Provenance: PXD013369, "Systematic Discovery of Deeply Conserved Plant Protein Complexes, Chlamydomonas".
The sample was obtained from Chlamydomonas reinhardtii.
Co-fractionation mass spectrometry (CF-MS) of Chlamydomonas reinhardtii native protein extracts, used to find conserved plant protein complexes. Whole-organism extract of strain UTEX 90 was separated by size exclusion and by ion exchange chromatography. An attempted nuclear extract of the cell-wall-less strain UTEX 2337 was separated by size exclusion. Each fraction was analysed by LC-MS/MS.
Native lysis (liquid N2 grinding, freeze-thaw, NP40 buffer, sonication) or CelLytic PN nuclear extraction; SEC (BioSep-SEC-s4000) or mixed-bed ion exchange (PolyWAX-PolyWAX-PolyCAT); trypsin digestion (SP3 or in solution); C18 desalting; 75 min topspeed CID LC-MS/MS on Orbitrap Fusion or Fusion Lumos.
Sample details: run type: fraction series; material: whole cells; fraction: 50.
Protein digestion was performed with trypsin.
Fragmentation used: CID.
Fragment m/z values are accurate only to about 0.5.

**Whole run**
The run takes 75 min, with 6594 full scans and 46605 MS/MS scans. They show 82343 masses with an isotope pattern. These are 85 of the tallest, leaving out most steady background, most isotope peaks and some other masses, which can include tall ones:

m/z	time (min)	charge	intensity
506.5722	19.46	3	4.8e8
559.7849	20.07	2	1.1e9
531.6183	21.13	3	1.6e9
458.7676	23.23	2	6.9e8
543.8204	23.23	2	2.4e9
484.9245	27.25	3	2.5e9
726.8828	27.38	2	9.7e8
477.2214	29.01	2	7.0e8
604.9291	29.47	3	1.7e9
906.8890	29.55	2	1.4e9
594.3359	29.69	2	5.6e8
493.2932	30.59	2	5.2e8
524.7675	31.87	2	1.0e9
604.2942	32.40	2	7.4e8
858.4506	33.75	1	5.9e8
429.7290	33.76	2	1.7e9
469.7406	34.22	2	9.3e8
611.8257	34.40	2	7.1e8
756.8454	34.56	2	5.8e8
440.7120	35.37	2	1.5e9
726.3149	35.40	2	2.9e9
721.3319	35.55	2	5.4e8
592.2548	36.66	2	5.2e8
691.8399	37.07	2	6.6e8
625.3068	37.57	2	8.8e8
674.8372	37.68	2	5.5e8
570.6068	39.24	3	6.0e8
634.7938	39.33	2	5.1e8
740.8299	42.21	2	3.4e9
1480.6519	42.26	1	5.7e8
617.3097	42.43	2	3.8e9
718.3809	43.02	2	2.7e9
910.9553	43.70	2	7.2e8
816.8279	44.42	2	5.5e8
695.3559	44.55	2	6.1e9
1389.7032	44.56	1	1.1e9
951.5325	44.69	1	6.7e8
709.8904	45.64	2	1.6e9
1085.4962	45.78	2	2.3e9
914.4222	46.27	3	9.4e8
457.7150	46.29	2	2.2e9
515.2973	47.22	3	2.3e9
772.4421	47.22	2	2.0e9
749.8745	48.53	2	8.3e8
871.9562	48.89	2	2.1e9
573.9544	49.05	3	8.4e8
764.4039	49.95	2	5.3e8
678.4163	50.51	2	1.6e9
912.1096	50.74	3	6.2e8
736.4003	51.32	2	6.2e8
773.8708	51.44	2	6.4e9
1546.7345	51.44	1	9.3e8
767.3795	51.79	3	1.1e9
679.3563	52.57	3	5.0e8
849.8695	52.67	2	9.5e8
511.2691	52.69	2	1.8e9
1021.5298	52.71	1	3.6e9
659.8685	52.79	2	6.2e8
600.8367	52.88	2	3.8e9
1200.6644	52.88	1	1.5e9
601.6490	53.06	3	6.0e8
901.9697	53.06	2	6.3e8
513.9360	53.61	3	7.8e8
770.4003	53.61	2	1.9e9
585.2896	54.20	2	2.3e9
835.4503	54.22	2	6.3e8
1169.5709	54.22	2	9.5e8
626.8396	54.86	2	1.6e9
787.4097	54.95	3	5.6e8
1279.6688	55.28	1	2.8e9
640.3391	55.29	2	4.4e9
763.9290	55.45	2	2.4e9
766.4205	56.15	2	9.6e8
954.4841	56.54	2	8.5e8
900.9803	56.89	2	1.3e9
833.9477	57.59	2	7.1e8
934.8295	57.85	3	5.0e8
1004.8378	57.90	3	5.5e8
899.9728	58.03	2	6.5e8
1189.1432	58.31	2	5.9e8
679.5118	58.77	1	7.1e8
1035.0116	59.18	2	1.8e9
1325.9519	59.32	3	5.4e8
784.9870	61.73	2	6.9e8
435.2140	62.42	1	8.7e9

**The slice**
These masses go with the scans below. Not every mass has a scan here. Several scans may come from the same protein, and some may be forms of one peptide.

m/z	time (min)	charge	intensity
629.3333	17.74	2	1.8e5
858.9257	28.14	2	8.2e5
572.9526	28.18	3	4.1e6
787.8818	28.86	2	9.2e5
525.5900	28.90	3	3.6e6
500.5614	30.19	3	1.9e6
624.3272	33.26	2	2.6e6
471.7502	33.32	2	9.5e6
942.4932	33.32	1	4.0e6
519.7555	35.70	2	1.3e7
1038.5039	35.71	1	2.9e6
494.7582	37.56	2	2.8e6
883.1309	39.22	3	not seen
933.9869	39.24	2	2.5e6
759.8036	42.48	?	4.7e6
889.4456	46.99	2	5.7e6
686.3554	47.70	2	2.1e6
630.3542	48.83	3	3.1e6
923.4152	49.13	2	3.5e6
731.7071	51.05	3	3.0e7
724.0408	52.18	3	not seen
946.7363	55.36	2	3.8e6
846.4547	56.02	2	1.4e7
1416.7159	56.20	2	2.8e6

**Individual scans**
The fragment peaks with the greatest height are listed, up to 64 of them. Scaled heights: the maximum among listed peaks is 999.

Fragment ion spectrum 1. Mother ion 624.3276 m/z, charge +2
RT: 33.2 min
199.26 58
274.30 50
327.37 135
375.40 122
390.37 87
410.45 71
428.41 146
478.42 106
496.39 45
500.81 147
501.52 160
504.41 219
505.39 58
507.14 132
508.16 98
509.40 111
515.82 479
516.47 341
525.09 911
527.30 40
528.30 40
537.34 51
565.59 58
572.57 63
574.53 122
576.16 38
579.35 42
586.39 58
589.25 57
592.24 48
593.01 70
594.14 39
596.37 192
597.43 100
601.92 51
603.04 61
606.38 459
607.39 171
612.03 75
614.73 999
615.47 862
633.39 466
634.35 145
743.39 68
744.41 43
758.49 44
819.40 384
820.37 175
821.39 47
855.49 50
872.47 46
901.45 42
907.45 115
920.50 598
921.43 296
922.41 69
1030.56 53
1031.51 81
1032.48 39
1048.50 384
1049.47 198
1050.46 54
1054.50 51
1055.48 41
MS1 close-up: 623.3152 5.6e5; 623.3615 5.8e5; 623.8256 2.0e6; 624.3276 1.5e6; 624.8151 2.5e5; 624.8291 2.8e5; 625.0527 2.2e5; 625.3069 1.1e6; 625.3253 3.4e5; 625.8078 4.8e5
Peak assignments: 274.30 = y(2) | 375.40 = y(3) | 504.41 = y(4) | 633.39 = y(5) | 819.40 = y(6) | 920.50 = y(7) | 1048.50 = y(8) | 525.09 = y(8)^2 | 574.53 = y(9)^2 | 199.26 = b(2) | 327.37 = b(3) | 428.41 = b(4) | 743.39 = b(6) | 872.47 = b(7) | 1030.56 = y(8)-H2O | 1031.51 = y(8)-NH3 | 596.37 = b(5)-H2O | 855.49 = b(7)-NH3 | 1054.50 = b(9)-H2O | 614.73 = prec-H2O^2 | 505.39 = y(4) iso1 | 634.35 = y(5) iso1 | 820.37 = y(6) iso1 | 921.43 = y(7) iso1 | 1032.48 = y(8)-NH3 iso1 | 1049.47 = y(8) iso1
Likeliest peptide: VVQTWEETVR as its M+1 isotope
Confidence: 99%
Source protein: Uncharacterized protein (CHLRE_17g718650v5, A0A2K3CQ53)

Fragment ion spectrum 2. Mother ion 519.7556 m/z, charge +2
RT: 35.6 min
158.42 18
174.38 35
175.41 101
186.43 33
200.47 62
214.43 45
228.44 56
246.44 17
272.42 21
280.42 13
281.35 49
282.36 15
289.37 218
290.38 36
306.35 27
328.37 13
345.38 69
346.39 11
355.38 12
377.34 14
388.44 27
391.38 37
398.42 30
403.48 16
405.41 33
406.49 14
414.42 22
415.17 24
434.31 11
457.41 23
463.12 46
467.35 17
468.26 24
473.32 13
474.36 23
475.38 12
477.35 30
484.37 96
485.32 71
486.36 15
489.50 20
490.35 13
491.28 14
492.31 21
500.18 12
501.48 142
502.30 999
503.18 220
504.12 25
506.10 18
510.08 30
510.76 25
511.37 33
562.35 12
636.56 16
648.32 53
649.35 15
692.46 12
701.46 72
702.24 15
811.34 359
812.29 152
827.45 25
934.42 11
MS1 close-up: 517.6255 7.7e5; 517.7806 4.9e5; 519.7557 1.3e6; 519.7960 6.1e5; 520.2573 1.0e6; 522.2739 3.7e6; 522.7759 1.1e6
Peak assignments: 175.41 = y(1) | 811.34 = y(6) | 463.12 = y(7)^2 | 228.44 = b(2) | 391.38 = b(3) | 272.42 = y(2)-H2O | 200.47 = a(2) | 812.29 = y(6) iso1
Likeliest peptide: NIYMNLDR
Confidence: 98%
Source protein: RNA-binding protein 8A (CHLRE_12g526750v5, A8J5G1)

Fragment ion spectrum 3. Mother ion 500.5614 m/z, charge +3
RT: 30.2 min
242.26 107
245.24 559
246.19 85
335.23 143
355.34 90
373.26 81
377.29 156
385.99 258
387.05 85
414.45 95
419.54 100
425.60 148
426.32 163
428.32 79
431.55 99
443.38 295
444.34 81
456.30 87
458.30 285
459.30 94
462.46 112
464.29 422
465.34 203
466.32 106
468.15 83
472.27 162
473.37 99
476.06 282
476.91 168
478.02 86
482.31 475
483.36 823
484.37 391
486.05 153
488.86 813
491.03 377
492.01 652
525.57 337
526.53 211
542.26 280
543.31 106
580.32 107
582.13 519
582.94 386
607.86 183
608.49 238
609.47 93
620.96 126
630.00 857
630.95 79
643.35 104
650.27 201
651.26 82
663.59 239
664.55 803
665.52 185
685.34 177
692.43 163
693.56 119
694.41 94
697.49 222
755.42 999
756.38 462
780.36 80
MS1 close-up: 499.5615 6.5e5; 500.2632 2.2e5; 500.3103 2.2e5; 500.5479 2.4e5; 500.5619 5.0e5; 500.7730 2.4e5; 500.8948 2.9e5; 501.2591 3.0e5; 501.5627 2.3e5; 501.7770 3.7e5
Peak assignments: 377.29 = y(3) | 464.29 = y(4) | 650.27 = y(5) | 580.32 = y(9)^2 | 630.00 = y(10)^2 | 242.26 = b(2) | 425.60 = b(7)^2 | 663.59 = b(11)^2 | 651.26 = y(5) iso1
Likeliest peptide: LQVHC[Carbamidomethyl]PDWSSDR
Confidence: 90%
Source protein: Uncharacterized protein (CHLRE_17g718650v5, A0A2K3CQ53)

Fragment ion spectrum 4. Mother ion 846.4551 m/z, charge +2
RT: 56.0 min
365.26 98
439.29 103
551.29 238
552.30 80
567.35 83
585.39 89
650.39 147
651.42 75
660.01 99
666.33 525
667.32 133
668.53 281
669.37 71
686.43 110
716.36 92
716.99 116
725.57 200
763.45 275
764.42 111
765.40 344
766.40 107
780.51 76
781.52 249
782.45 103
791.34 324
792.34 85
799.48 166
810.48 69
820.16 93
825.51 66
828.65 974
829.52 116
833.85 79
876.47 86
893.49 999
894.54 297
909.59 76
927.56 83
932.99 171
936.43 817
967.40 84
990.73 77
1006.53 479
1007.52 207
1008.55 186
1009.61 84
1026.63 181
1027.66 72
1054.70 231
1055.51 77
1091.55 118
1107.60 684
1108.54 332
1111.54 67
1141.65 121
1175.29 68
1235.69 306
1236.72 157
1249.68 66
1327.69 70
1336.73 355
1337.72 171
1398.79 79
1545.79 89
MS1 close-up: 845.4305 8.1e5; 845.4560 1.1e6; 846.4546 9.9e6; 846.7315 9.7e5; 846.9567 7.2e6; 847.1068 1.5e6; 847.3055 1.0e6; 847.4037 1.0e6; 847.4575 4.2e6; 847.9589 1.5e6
Peak assignments: 365.26 = y(3) | 551.29 = y(4) | 666.33 = y(5) | 765.40 = y(6) | 893.49 = y(7) | 1006.53 = y(8) | 1107.60 = y(9) | 1235.69 = y(10) | 1336.73 = y(11) | 725.57 = y(12)^2 | 585.39 = b(5) | 686.43 = b(6) | 799.48 = b(7) | 927.56 = b(8) | 1026.63 = b(9) | 1141.65 = b(10) | 1327.69 = b(11) | 1398.79 = b(12) | 1545.79 = b(13) | 876.47 = y(7)-NH3 | 660.01 = y(11)-H2O^2 | 716.36 = y(12)-H2O^2 | 439.29 = b(4)-H2O | 567.35 = b(5)-H2O | 781.52 = b(7)-H2O | 909.59 = b(8)-H2O | 552.30 = y(4) iso1 | 667.32 = y(5) iso1 | 766.40 = y(6) iso1 | 894.54 = y(7) iso1 | 1007.52 = y(8) iso1 | 1027.66 = b(9) iso1 | 1108.54 = y(9) iso1 | 1236.72 = y(10) iso1 | 1337.72 = y(11) iso1
Likeliest peptide: ELLTQTIQVDWAFK
Confidence: 99%
Source protein: RNA-binding protein 8A (CHLRE_12g526750v5, A8J5G1)

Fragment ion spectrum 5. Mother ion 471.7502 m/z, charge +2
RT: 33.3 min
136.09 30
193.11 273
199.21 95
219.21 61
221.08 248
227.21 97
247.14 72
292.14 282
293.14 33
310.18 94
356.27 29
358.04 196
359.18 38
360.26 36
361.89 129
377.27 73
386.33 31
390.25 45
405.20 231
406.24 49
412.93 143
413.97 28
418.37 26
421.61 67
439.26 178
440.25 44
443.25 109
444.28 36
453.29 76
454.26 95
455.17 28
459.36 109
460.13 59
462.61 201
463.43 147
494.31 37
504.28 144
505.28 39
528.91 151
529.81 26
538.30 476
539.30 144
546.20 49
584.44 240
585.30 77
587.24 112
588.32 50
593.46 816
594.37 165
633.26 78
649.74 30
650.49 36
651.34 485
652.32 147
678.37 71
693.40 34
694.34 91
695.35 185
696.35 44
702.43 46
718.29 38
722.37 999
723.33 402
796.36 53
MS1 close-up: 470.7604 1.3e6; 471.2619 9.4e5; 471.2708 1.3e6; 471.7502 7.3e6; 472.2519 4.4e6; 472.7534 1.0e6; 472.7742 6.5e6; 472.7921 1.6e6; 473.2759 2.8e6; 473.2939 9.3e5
Peak assignments: 310.18 = y(2) | 439.26 = y(3) | 538.30 = y(4) | 651.34 = y(5) | 722.37 = y(6) | 361.89 = y(6)^2 | 443.25 = y(7)^2 | 221.08 = b(2) | 292.14 = b(3) | 405.20 = b(4) | 504.28 = b(5) | 796.36 = b(7) | 193.11 = a(2) | 462.61 = prec-H2O^2 | 136.09 = imm. Y | 406.24 = b(4) iso1 | 440.25 = y(3) iso1 | 505.28 = b(5) iso1 | 539.30 = y(4) iso1 | 652.32 = y(5) iso1 | 723.33 = y(6) iso1
Likeliest peptide: GYALVEYK
Confidence: 99%
Source protein: RNA-binding protein 8A (CHLRE_12g526750v5, A8J5G1)

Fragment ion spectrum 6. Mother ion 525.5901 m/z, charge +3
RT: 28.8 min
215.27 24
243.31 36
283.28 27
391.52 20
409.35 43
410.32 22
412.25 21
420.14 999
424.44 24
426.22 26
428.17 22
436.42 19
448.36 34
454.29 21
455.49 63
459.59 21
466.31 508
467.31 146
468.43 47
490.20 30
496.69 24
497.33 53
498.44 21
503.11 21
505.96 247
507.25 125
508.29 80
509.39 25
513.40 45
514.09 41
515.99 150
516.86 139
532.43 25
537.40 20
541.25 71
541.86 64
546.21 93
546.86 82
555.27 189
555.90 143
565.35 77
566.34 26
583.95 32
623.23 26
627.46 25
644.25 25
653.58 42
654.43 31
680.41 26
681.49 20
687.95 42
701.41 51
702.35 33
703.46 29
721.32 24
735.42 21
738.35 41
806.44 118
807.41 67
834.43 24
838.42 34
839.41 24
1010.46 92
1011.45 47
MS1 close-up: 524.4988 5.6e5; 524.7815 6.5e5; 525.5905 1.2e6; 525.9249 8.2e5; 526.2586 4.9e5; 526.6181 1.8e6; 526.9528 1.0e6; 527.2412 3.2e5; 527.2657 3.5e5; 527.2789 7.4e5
Peak assignments: 409.35 = y(3) | 466.31 = y(4) | 565.35 = y(5) | 680.41 = y(6) | 455.49 = y(9)^2 | 687.95 = y(14)^2 | 738.35 = y(15)^2 | 838.42 = b(9) | 420.14 = b(9)^2 | 1010.46 = b(11) | 505.96 = b(11)^2 | 555.27 = b(12)^2 | 583.95 = b(13)^2 | 627.46 = b(14)^2 | 546.21 = b(12)-H2O^2 | 467.31 = y(4) iso1 | 566.34 = y(5) iso1 | 839.41 = b(9) iso1 | 1011.45 = b(11) iso1
Likeliest peptide: VTLHAGSDGGDVGSFR
Confidence: 99%
Source protein: Uncharacterized protein (CHLRE_17g718650v5, A0A2K3CQ53)

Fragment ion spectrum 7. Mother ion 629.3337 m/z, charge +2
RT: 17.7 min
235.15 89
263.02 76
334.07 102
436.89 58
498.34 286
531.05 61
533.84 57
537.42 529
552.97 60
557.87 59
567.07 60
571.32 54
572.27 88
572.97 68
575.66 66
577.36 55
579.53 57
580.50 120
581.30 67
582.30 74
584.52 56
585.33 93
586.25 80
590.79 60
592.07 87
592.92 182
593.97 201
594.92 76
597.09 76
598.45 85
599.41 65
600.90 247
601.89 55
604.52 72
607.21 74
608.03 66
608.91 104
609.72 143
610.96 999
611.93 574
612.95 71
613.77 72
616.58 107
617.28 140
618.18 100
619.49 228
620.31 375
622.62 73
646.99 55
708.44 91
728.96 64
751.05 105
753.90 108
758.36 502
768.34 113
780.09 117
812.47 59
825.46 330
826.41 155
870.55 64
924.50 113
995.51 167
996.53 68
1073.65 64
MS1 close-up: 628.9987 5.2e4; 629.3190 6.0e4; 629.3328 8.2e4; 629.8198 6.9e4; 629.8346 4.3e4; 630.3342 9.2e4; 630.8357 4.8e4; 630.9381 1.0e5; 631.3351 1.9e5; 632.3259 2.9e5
Peak assignments: 582.30 = y(5) | 768.34 = y(7) | 825.46 = y(8) | 924.50 = y(9) | 995.51 = y(10) | 498.34 = y(10)^2 | 263.02 = b(2) | 334.07 = b(3) | 235.15 = a(2) | 620.31 = prec-H2O^2 | 826.41 = y(8) iso1 | 996.53 = y(10) iso1
Likeliest peptide: YVAVGGEGHQLK
Confidence: 99%
Source protein: Uncharacterized protein (CHLRE_17g718650v5, A0A2K3CQ53)

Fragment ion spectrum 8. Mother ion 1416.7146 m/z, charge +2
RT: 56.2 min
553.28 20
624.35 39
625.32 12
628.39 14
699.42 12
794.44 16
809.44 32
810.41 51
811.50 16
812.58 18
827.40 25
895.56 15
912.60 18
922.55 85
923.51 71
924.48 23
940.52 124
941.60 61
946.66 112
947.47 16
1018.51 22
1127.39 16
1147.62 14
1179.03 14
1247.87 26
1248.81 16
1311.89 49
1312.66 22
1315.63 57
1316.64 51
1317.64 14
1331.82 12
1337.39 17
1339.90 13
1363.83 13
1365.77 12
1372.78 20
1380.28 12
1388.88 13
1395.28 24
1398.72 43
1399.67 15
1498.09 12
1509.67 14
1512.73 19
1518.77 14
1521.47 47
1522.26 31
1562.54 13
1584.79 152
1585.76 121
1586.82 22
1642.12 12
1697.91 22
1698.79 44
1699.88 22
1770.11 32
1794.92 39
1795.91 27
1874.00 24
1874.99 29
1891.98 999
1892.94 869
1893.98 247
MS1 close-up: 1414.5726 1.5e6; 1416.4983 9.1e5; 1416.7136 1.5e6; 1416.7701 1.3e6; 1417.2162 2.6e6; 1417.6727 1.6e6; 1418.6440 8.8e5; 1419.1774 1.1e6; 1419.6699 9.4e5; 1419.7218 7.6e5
Peak assignments: 1018.51 = y(10) | 1315.63 = y(13) | 1584.79 = y(16) | 1697.91 = y(17) | 1794.92 = y(18) | 1891.98 = y(19) | 946.66 = y(19)^2 | 827.40 = b(8) | 940.52 = b(9) | 1247.87 = b(12) | 1398.72 = y(14)-H2O | 1874.00 = y(19)-H2O | 624.35 = b(7)-NH3 | 809.44 = b(8)-H2O | 810.41 = b(8)-NH3 | 922.55 = b(9)-H2O | 625.32 = b(7)-NH3 iso1 | 811.50 = b(8)-NH3 iso1 | 941.60 = b(9) iso1 | 1248.81 = b(12) iso1 | 1316.64 = y(13) iso1 | 1585.76 = y(16) iso1 | 1795.91 = y(18) iso1 | 1892.94 = y(19) iso1
Likeliest peptide: QALTGVAWLPPLPATPAEGAADEAEEAR as its M+1 isotope
Confidence: 90%
Source protein: Uncharacterized protein (CHLRE_17g718650v5, A0A2K3CQ53)

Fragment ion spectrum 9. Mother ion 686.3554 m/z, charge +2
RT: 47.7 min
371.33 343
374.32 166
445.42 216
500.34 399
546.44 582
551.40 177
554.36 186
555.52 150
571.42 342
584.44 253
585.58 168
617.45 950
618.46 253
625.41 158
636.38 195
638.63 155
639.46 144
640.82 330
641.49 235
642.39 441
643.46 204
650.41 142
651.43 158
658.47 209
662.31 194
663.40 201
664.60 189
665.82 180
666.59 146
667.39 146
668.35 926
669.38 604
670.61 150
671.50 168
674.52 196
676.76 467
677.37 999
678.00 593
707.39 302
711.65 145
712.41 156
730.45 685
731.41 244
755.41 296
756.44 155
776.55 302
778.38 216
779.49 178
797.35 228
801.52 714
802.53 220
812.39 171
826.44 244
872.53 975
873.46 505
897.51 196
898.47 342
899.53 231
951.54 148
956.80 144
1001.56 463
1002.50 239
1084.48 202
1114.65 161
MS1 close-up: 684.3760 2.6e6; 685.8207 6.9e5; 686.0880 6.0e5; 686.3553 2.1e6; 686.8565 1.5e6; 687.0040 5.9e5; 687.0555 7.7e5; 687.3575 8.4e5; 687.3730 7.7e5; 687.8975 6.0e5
Peak assignments: 374.32 = y(4) | 445.42 = y(5) | 546.44 = y(6) | 617.45 = y(7) | 730.45 = y(8) | 801.52 = y(9) | 872.53 = y(10) | 1001.56 = y(11) | 1114.65 = y(12) | 371.33 = b(3) | 500.34 = b(4) | 571.42 = b(5) | 642.39 = b(6) | 755.41 = b(7) | 826.44 = b(8) | 677.37 = prec-H2O^2 | 618.46 = y(7) iso1 | 643.46 = b(6) iso1 | 731.41 = y(8) iso1 | 756.44 = b(7) iso1 | 802.53 = y(9) iso1 | 873.46 = y(10) iso1 | 1002.50 = y(11) iso1
Likeliest peptide: C[Carbamidomethyl]PLEAALATAAAGR
Confidence: 99%
Source protein: Uncharacterized protein (CHLRE_17g718650v5, A0A2K3CQ53)

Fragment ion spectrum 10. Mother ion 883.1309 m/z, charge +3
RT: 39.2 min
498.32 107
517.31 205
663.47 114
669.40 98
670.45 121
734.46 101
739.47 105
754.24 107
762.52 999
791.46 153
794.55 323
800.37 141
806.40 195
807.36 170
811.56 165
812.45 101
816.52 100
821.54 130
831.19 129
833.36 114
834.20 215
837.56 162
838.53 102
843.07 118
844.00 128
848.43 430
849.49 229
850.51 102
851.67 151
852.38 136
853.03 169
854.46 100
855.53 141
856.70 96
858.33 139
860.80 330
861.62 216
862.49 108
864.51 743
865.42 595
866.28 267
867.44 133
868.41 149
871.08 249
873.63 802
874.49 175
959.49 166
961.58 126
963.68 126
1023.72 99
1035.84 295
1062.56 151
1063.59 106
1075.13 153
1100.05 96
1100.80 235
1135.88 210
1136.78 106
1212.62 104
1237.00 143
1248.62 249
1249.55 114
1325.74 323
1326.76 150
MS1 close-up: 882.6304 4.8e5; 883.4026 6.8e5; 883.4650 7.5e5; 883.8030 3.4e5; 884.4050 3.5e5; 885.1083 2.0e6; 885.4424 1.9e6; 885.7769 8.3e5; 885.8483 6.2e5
Peak assignments: 498.32 = y(4) | 734.46 = y(6) | 791.46 = y(7) | 848.43 = y(8) | 961.58 = y(9) | 1062.56 = y(10) | 831.19 = y(16)^2 | 963.68 = y(18)^2 | 1035.84 = y(20)^2 | 1100.05 = y(21)^2 | 1135.88 = y(22)^2 | 858.33 = b(8) | 1212.62 = b(11) | 1325.74 = b(12) | 663.47 = b(12)^2 | 1075.13 = b(21)^2 | 1237.00 = b(24)^2 | 849.49 = y(8) iso1 | 1063.59 = y(10) iso1 | 1326.76 = b(12) iso1
Likeliest peptide: FTQAEGSHQLLISTATLGGHVSVHR as its M+1 isotope
Confidence: 99%
Source protein: Uncharacterized protein (CHLRE_17g718650v5, A0A2K3CQ53)

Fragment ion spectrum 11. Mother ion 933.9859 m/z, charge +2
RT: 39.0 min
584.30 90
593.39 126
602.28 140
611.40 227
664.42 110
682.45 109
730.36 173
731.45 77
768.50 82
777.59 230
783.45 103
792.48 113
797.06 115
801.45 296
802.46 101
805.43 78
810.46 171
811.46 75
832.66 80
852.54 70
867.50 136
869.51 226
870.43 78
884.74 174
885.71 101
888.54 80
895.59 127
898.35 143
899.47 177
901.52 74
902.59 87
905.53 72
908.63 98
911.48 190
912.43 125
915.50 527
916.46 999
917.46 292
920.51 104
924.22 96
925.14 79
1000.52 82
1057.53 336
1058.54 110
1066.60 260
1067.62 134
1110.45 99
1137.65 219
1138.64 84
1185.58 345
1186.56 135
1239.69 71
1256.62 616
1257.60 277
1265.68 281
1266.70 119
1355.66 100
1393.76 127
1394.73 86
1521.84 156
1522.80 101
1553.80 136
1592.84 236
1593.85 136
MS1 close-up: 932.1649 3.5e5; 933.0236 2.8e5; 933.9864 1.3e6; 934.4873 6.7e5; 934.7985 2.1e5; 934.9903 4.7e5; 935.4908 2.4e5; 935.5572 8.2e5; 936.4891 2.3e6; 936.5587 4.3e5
Peak assignments: 602.28 = y(5) | 730.36 = y(6) | 801.45 = y(7) | 1000.52 = y(9) | 1057.53 = y(10) | 1185.58 = y(11) | 1256.62 = y(12) | 1355.66 = y(13) | 1553.80 = y(15) | 611.40 = b(6) | 682.45 = b(7) | 810.46 = b(8) | 867.50 = b(9) | 1066.60 = b(11) | 1137.65 = b(12) | 1265.68 = b(13) | 1393.76 = b(14) | 1521.84 = b(15) | 1592.84 = b(16) | 584.30 = y(5)-H2O | 783.45 = y(7)-H2O | 911.48 = y(8)-H2O | 1239.69 = y(12)-NH3 | 593.39 = b(6)-H2O | 664.42 = b(7)-H2O | 792.48 = b(8)-H2O | 920.51 = b(10)-H2O | 731.45 = y(6) iso1 | 802.46 = y(7) iso1 | 811.46 = b(8) iso1 | 1058.54 = y(10) iso1 | 1067.62 = b(11) iso1 | 1138.64 = b(12) iso1 | 1186.56 = y(11) iso1 | 1257.60 = y(12) iso1 | 1266.70 = b(13) iso1 | 1394.73 = b(14) iso1 | 1522.80 = b(15) iso1 | 1593.85 = b(16) iso1
Likeliest peptide: TVLPTVAQGAQAQQQAQQ
Confidence: 99%
Source protein: 26S proteasome complex subunit SEM1 (CHLRE_06g263750v5, A0A2K3DMU9)

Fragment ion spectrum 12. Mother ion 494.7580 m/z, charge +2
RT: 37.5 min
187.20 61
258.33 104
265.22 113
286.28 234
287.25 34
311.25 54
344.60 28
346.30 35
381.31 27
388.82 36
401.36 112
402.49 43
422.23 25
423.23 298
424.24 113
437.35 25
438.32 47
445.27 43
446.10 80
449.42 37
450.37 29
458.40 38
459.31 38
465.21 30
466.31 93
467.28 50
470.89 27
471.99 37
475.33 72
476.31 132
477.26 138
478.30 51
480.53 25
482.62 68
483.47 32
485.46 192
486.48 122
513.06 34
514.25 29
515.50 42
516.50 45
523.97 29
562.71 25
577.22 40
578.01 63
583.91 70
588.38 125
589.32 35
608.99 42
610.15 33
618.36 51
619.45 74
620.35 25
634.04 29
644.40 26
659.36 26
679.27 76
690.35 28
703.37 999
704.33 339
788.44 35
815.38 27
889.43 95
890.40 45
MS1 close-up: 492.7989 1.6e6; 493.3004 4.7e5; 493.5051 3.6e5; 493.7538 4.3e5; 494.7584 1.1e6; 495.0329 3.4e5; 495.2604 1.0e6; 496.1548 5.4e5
Peak assignments: 346.30 = y(4) | 475.33 = y(5) | 588.38 = y(6) | 703.37 = y(7) | 889.43 = y(8) | 286.28 = b(2) | 401.36 = b(3) | 187.20 = y(2)-NH3 | 258.33 = a(2) or y(3)-NH3 | 402.49 = b(3) iso1 | 589.32 = y(6) iso1 | 704.33 = y(7) iso1 | 890.40 = y(8) iso1
Likeliest peptide: VWDLEAAGK
Confidence: 99%
Source protein: Uncharacterized protein (CHLRE_17g718650v5, A0A2K3CQ53)

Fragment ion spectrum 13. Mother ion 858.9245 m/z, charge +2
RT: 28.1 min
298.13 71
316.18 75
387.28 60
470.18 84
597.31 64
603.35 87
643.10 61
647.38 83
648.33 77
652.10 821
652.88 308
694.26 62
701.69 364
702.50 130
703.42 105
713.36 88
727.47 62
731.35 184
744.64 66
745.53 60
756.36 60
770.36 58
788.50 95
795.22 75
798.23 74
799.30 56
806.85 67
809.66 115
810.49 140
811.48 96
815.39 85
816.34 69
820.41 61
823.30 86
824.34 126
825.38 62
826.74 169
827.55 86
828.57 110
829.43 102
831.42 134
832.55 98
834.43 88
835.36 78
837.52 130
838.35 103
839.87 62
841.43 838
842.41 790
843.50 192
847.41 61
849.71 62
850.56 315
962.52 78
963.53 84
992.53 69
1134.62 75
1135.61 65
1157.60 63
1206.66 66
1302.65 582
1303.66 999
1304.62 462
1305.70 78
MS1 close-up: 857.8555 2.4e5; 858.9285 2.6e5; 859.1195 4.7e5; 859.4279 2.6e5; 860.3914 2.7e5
Peak assignments: 834.43 = y(7) | 962.52 = y(8) | 1134.62 = y(10) | 603.35 = y(11)^2 | 1302.65 = y(12) | 652.10 = y(12)^2 | 701.69 = y(13)^2 | 809.66 = y(15)^2 | 316.18 = b(3) | 298.13 = b(3)-H2O | 387.28 = a(4) | 1135.61 = y(10) iso1
Likeliest peptide: VSEVPAGDKWEETAAK
Confidence: 99%
Source protein: Uncharacterized protein (CHLRE_17g718650v5, A0A2K3CQ53)

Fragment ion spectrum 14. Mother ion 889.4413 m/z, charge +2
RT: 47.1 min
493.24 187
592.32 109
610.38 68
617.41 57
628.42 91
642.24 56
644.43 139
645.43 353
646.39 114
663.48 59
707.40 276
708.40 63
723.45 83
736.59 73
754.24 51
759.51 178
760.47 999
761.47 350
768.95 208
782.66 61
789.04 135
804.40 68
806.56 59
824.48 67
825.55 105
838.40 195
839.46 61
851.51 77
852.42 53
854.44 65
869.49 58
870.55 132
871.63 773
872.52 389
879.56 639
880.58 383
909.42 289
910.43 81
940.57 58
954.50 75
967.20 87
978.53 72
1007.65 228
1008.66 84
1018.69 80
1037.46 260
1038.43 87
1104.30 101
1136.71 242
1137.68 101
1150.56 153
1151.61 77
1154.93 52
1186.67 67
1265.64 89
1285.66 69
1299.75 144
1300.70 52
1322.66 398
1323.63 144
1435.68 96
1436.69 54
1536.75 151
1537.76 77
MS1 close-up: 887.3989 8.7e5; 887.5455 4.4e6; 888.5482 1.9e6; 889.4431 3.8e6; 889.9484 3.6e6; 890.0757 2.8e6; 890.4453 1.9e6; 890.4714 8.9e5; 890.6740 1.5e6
Peak assignments: 493.24 = y(5) | 592.32 = y(6) | 707.40 = y(7) | 838.40 = y(8) | 909.42 = y(9) | 1037.46 = y(10) | 1150.56 = y(11) | 1265.64 = y(12) | 1322.66 = y(13) | 1435.68 = y(14) | 1536.75 = y(15) | 768.95 = y(15)^2 | 628.42 = b(6) | 869.49 = b(8) | 940.57 = b(9) | 1186.67 = b(11) | 1285.66 = b(12) | 610.38 = b(6)-H2O | 723.45 = b(7)-H2O | 851.51 = b(8)-H2O | 708.40 = y(7) iso1 | 839.46 = y(8) iso1 | 910.43 = y(9) iso1 | 1038.43 = y(10) iso1 | 1151.61 = y(11) iso1 | 1323.63 = y(13) iso1 | 1436.69 = y(14) iso1 | 1537.76 = y(15) iso1
Likeliest peptide: LQTIGDLQAMDVSSSGR
Confidence: 99%
Source protein: Uncharacterized protein (CHLRE_17g718650v5, A0A2K3CQ53)

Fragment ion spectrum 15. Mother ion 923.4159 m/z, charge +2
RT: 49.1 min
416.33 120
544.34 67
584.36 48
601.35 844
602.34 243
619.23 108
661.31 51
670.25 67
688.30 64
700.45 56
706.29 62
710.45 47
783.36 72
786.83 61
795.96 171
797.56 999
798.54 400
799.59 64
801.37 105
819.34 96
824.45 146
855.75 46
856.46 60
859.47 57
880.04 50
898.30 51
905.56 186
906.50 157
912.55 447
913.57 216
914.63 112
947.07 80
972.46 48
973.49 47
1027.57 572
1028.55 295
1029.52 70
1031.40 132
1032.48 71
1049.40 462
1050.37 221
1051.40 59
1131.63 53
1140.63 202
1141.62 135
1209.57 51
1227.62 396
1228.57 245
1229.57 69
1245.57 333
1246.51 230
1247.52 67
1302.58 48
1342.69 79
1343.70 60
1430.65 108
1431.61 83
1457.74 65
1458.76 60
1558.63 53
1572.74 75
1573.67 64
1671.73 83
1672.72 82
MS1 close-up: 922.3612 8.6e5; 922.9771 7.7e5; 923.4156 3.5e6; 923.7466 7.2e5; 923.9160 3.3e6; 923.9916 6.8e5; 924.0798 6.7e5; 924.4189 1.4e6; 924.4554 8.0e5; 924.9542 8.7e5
Peak assignments: 416.33 = y(3) | 544.34 = y(4) | 601.35 = y(5) | 700.45 = y(6) | 797.56 = y(7) | 912.55 = y(8) | 1027.57 = y(9) | 1140.63 = y(10) | 1227.62 = y(11) | 1342.69 = y(12) | 1457.74 = y(13) | 1572.74 = y(14) | 786.83 = y(14)^2 | 880.04 = y(15)^2 | 619.23 = b(5) | 706.29 = b(6) | 819.34 = b(7) | 1049.40 = b(9) | 1245.57 = b(11) | 1302.58 = b(12) | 1430.65 = b(13) | 1558.63 = b(14) | 1671.73 = b(15) | 584.36 = y(5)-NH3 | 688.30 = b(6)-H2O | 801.37 = b(7)-H2O | 1031.40 = b(9)-H2O | 602.34 = y(5) iso1 | 798.54 = y(7) iso1 | 913.57 = y(8) iso1 | 1028.55 = y(9) iso1 | 1032.48 = b(9)-H2O iso1 | 1050.37 = b(9) iso1 | 1141.62 = y(10) iso1 | 1228.57 = y(11) iso1 | 1246.51 = b(11) iso1 | 1343.70 = y(12) iso1 | 1431.61 = b(13) iso1 | 1458.76 = y(13) iso1 | 1573.67 = y(14) iso1 | 1672.72 = b(15) iso1
Likeliest peptide: SWDDDSLDDPVGQQLR
Confidence: 99%
Source protein: 26S proteasome complex subunit SEM1 (CHLRE_06g263750v5, A0A2K3DMU9)

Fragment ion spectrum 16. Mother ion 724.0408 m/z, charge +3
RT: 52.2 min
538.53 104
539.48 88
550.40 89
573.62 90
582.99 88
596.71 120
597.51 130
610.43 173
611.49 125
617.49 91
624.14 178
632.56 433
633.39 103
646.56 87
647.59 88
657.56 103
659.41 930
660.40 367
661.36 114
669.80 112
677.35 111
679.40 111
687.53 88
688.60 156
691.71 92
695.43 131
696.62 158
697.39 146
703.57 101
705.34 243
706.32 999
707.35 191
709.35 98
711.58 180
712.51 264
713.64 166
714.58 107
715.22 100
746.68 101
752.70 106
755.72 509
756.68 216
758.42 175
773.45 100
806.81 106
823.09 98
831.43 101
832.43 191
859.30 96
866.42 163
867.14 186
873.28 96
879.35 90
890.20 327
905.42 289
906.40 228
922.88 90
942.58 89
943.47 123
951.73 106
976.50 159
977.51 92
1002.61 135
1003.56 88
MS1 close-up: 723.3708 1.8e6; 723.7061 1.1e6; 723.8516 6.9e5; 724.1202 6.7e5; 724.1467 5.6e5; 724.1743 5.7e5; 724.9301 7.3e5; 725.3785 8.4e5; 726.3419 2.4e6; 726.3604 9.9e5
Peak assignments: 659.41 = y(6) | 758.42 = y(7) | 905.42 = y(8) | 976.50 = y(9) | 632.56 = b(13)^2 | 706.32 = b(14)^2 | 755.72 = b(15)^2 | 832.43 = b(17)^2 | 538.53 = y(10)^2 or b(11)-H2O^2 | 660.40 = y(6) iso1 | 977.51 = y(9) iso1
Likeliest peptide: SGLQDLAHVTAVAFVPGQDDK as its M+2 isotope
Confidence: 70%
Source protein: Uncharacterized protein (CHLRE_17g718650v5, A0A2K3CQ53), if the peptide is right

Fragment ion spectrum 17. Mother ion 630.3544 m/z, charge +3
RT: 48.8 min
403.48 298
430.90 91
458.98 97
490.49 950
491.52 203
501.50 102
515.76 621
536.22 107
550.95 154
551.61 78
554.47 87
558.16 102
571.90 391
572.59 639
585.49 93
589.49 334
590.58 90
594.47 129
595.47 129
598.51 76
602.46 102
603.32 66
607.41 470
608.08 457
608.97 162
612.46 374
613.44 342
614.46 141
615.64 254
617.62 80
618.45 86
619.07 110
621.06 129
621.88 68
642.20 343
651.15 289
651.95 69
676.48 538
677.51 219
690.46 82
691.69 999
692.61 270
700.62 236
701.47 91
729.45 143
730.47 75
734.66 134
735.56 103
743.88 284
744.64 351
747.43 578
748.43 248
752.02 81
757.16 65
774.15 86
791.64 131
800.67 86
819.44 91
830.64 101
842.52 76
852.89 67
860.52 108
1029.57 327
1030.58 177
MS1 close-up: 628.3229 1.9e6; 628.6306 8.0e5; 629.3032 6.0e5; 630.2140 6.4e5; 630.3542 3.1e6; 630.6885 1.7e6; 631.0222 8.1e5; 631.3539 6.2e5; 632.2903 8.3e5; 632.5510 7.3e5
Peak assignments: 403.48 = y(3) | 490.49 = y(4) | 589.49 = y(5) | 676.48 = y(6) | 747.43 = y(7) | 860.52 = y(8) | 536.22 = y(10)^2 | 852.89 = y(16)^2 | 690.46 = b(7) | 819.44 = b(8) | 458.98 = b(9)^2 | 1029.57 = b(10) | 515.76 = b(10)^2 | 571.90 = b(11)^2 | 607.41 = b(12)^2 | 651.15 = b(13)^2 | 700.62 = b(14)^2 | 800.67 = b(16)^2 | 842.52 = y(8)-H2O | 585.49 = b(6)-H2O | 598.51 = b(12)-H2O^2 | 642.20 = b(13)-H2O^2 | 691.69 = b(14)-H2O^2 | 791.64 = b(16)-H2O^2 or a(8) | 491.52 = y(4) iso1 | 590.58 = y(5) iso1 | 677.51 = y(6) iso1 | 748.43 = y(7) iso1 | 1030.58 = b(10) iso1
Likeliest peptide: ALALHPSEPLIASVSLDR
Confidence: 99%
Source protein: Uncharacterized protein (CHLRE_17g718650v5, A0A2K3CQ53)

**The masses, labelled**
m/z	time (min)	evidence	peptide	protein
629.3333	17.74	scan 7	YVAVGGEGHQLK	Uncharacterized protein (A0A2K3CQ53)
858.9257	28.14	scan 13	VSEVPAGDKWEETAAK	Uncharacterized protein (A0A2K3CQ53)
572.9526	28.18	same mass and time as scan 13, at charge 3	VSEVPAGDKWEETAAK	Uncharacterized protein (A0A2K3CQ53)
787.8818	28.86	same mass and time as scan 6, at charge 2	VTLHAGSDGGDVGSFR	Uncharacterized protein (A0A2K3CQ53)
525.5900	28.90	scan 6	VTLHAGSDGGDVGSFR	Uncharacterized protein (A0A2K3CQ53)
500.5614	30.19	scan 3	LQVHC[Carbamidomethyl]PDWSSDR	Uncharacterized protein (A0A2K3CQ53)
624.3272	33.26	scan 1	VVQTWEETVR as its M+1 isotope	Uncharacterized protein (A0A2K3CQ53)
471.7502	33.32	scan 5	GYALVEYK	RNA-binding protein 8A (A8J5G1)
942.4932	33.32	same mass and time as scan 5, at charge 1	GYALVEYK	RNA-binding protein 8A (A8J5G1)
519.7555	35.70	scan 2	NIYMNLDR	RNA-binding protein 8A (A8J5G1)
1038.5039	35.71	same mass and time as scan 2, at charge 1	NIYMNLDR	RNA-binding protein 8A (A8J5G1)
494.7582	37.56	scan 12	VWDLEAAGK	Uncharacterized protein (A0A2K3CQ53)
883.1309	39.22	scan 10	FTQAEGSHQLLISTATLGGHVSVHR as its M+1 isotope	Uncharacterized protein (A0A2K3CQ53)
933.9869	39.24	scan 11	TVLPTVAQGAQAQQQAQQ	26S proteasome complex subunit SEM1 (A0A2K3DMU9)
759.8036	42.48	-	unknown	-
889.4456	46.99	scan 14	LQTIGDLQAMDVSSSGR	Uncharacterized protein (A0A2K3CQ53)
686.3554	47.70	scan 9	C[Carbamidomethyl]PLEAALATAAAGR	Uncharacterized protein (A0A2K3CQ53)
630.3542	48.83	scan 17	ALALHPSEPLIASVSLDR	Uncharacterized protein (A0A2K3CQ53)
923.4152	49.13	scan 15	SWDDDSLDDPVGQQLR	26S proteasome complex subunit SEM1 (A0A2K3DMU9)
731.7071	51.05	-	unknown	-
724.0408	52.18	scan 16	SGLQDLAHVTAVAFVPGQDDK as its M+2 isotope (uncertain)	Uncharacterized protein (A0A2K3CQ53), if the peptide is right
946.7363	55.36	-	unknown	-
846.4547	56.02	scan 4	ELLTQTIQVDWAFK	RNA-binding protein 8A (A8J5G1)
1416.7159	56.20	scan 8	QALTGVAWLPPLPATPAEGAADEAEEAR as its M+1 isotope	Uncharacterized protein (A0A2K3CQ53)

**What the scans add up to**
- Scans 1, 3, 6, 7, 8, 9, 10, 12, 13, 14 and 17: 11 peptides of Uncharacterized protein (CHLRE_17g718650v5, A0A2K3CQ53). These scans cover residues 33-48, 63-74, 86-101, 124-210, 349-366 and 386-413 of its 462 residues. Scan 16 may belong here too.
- Scans 2, 4 and 5: 3 peptides of RNA-binding protein 8A (CHLRE_12g526750v5, A8J5G1). These scans cover residues 88-95, 102-109 and 125-138 of its 144 residues.
- Scans 11 and 15: 2 peptides of 26S proteasome complex subunit SEM1 (CHLRE_06g263750v5, A0A2K3DMU9). These scans cover residues 42-75 of its 75 residues.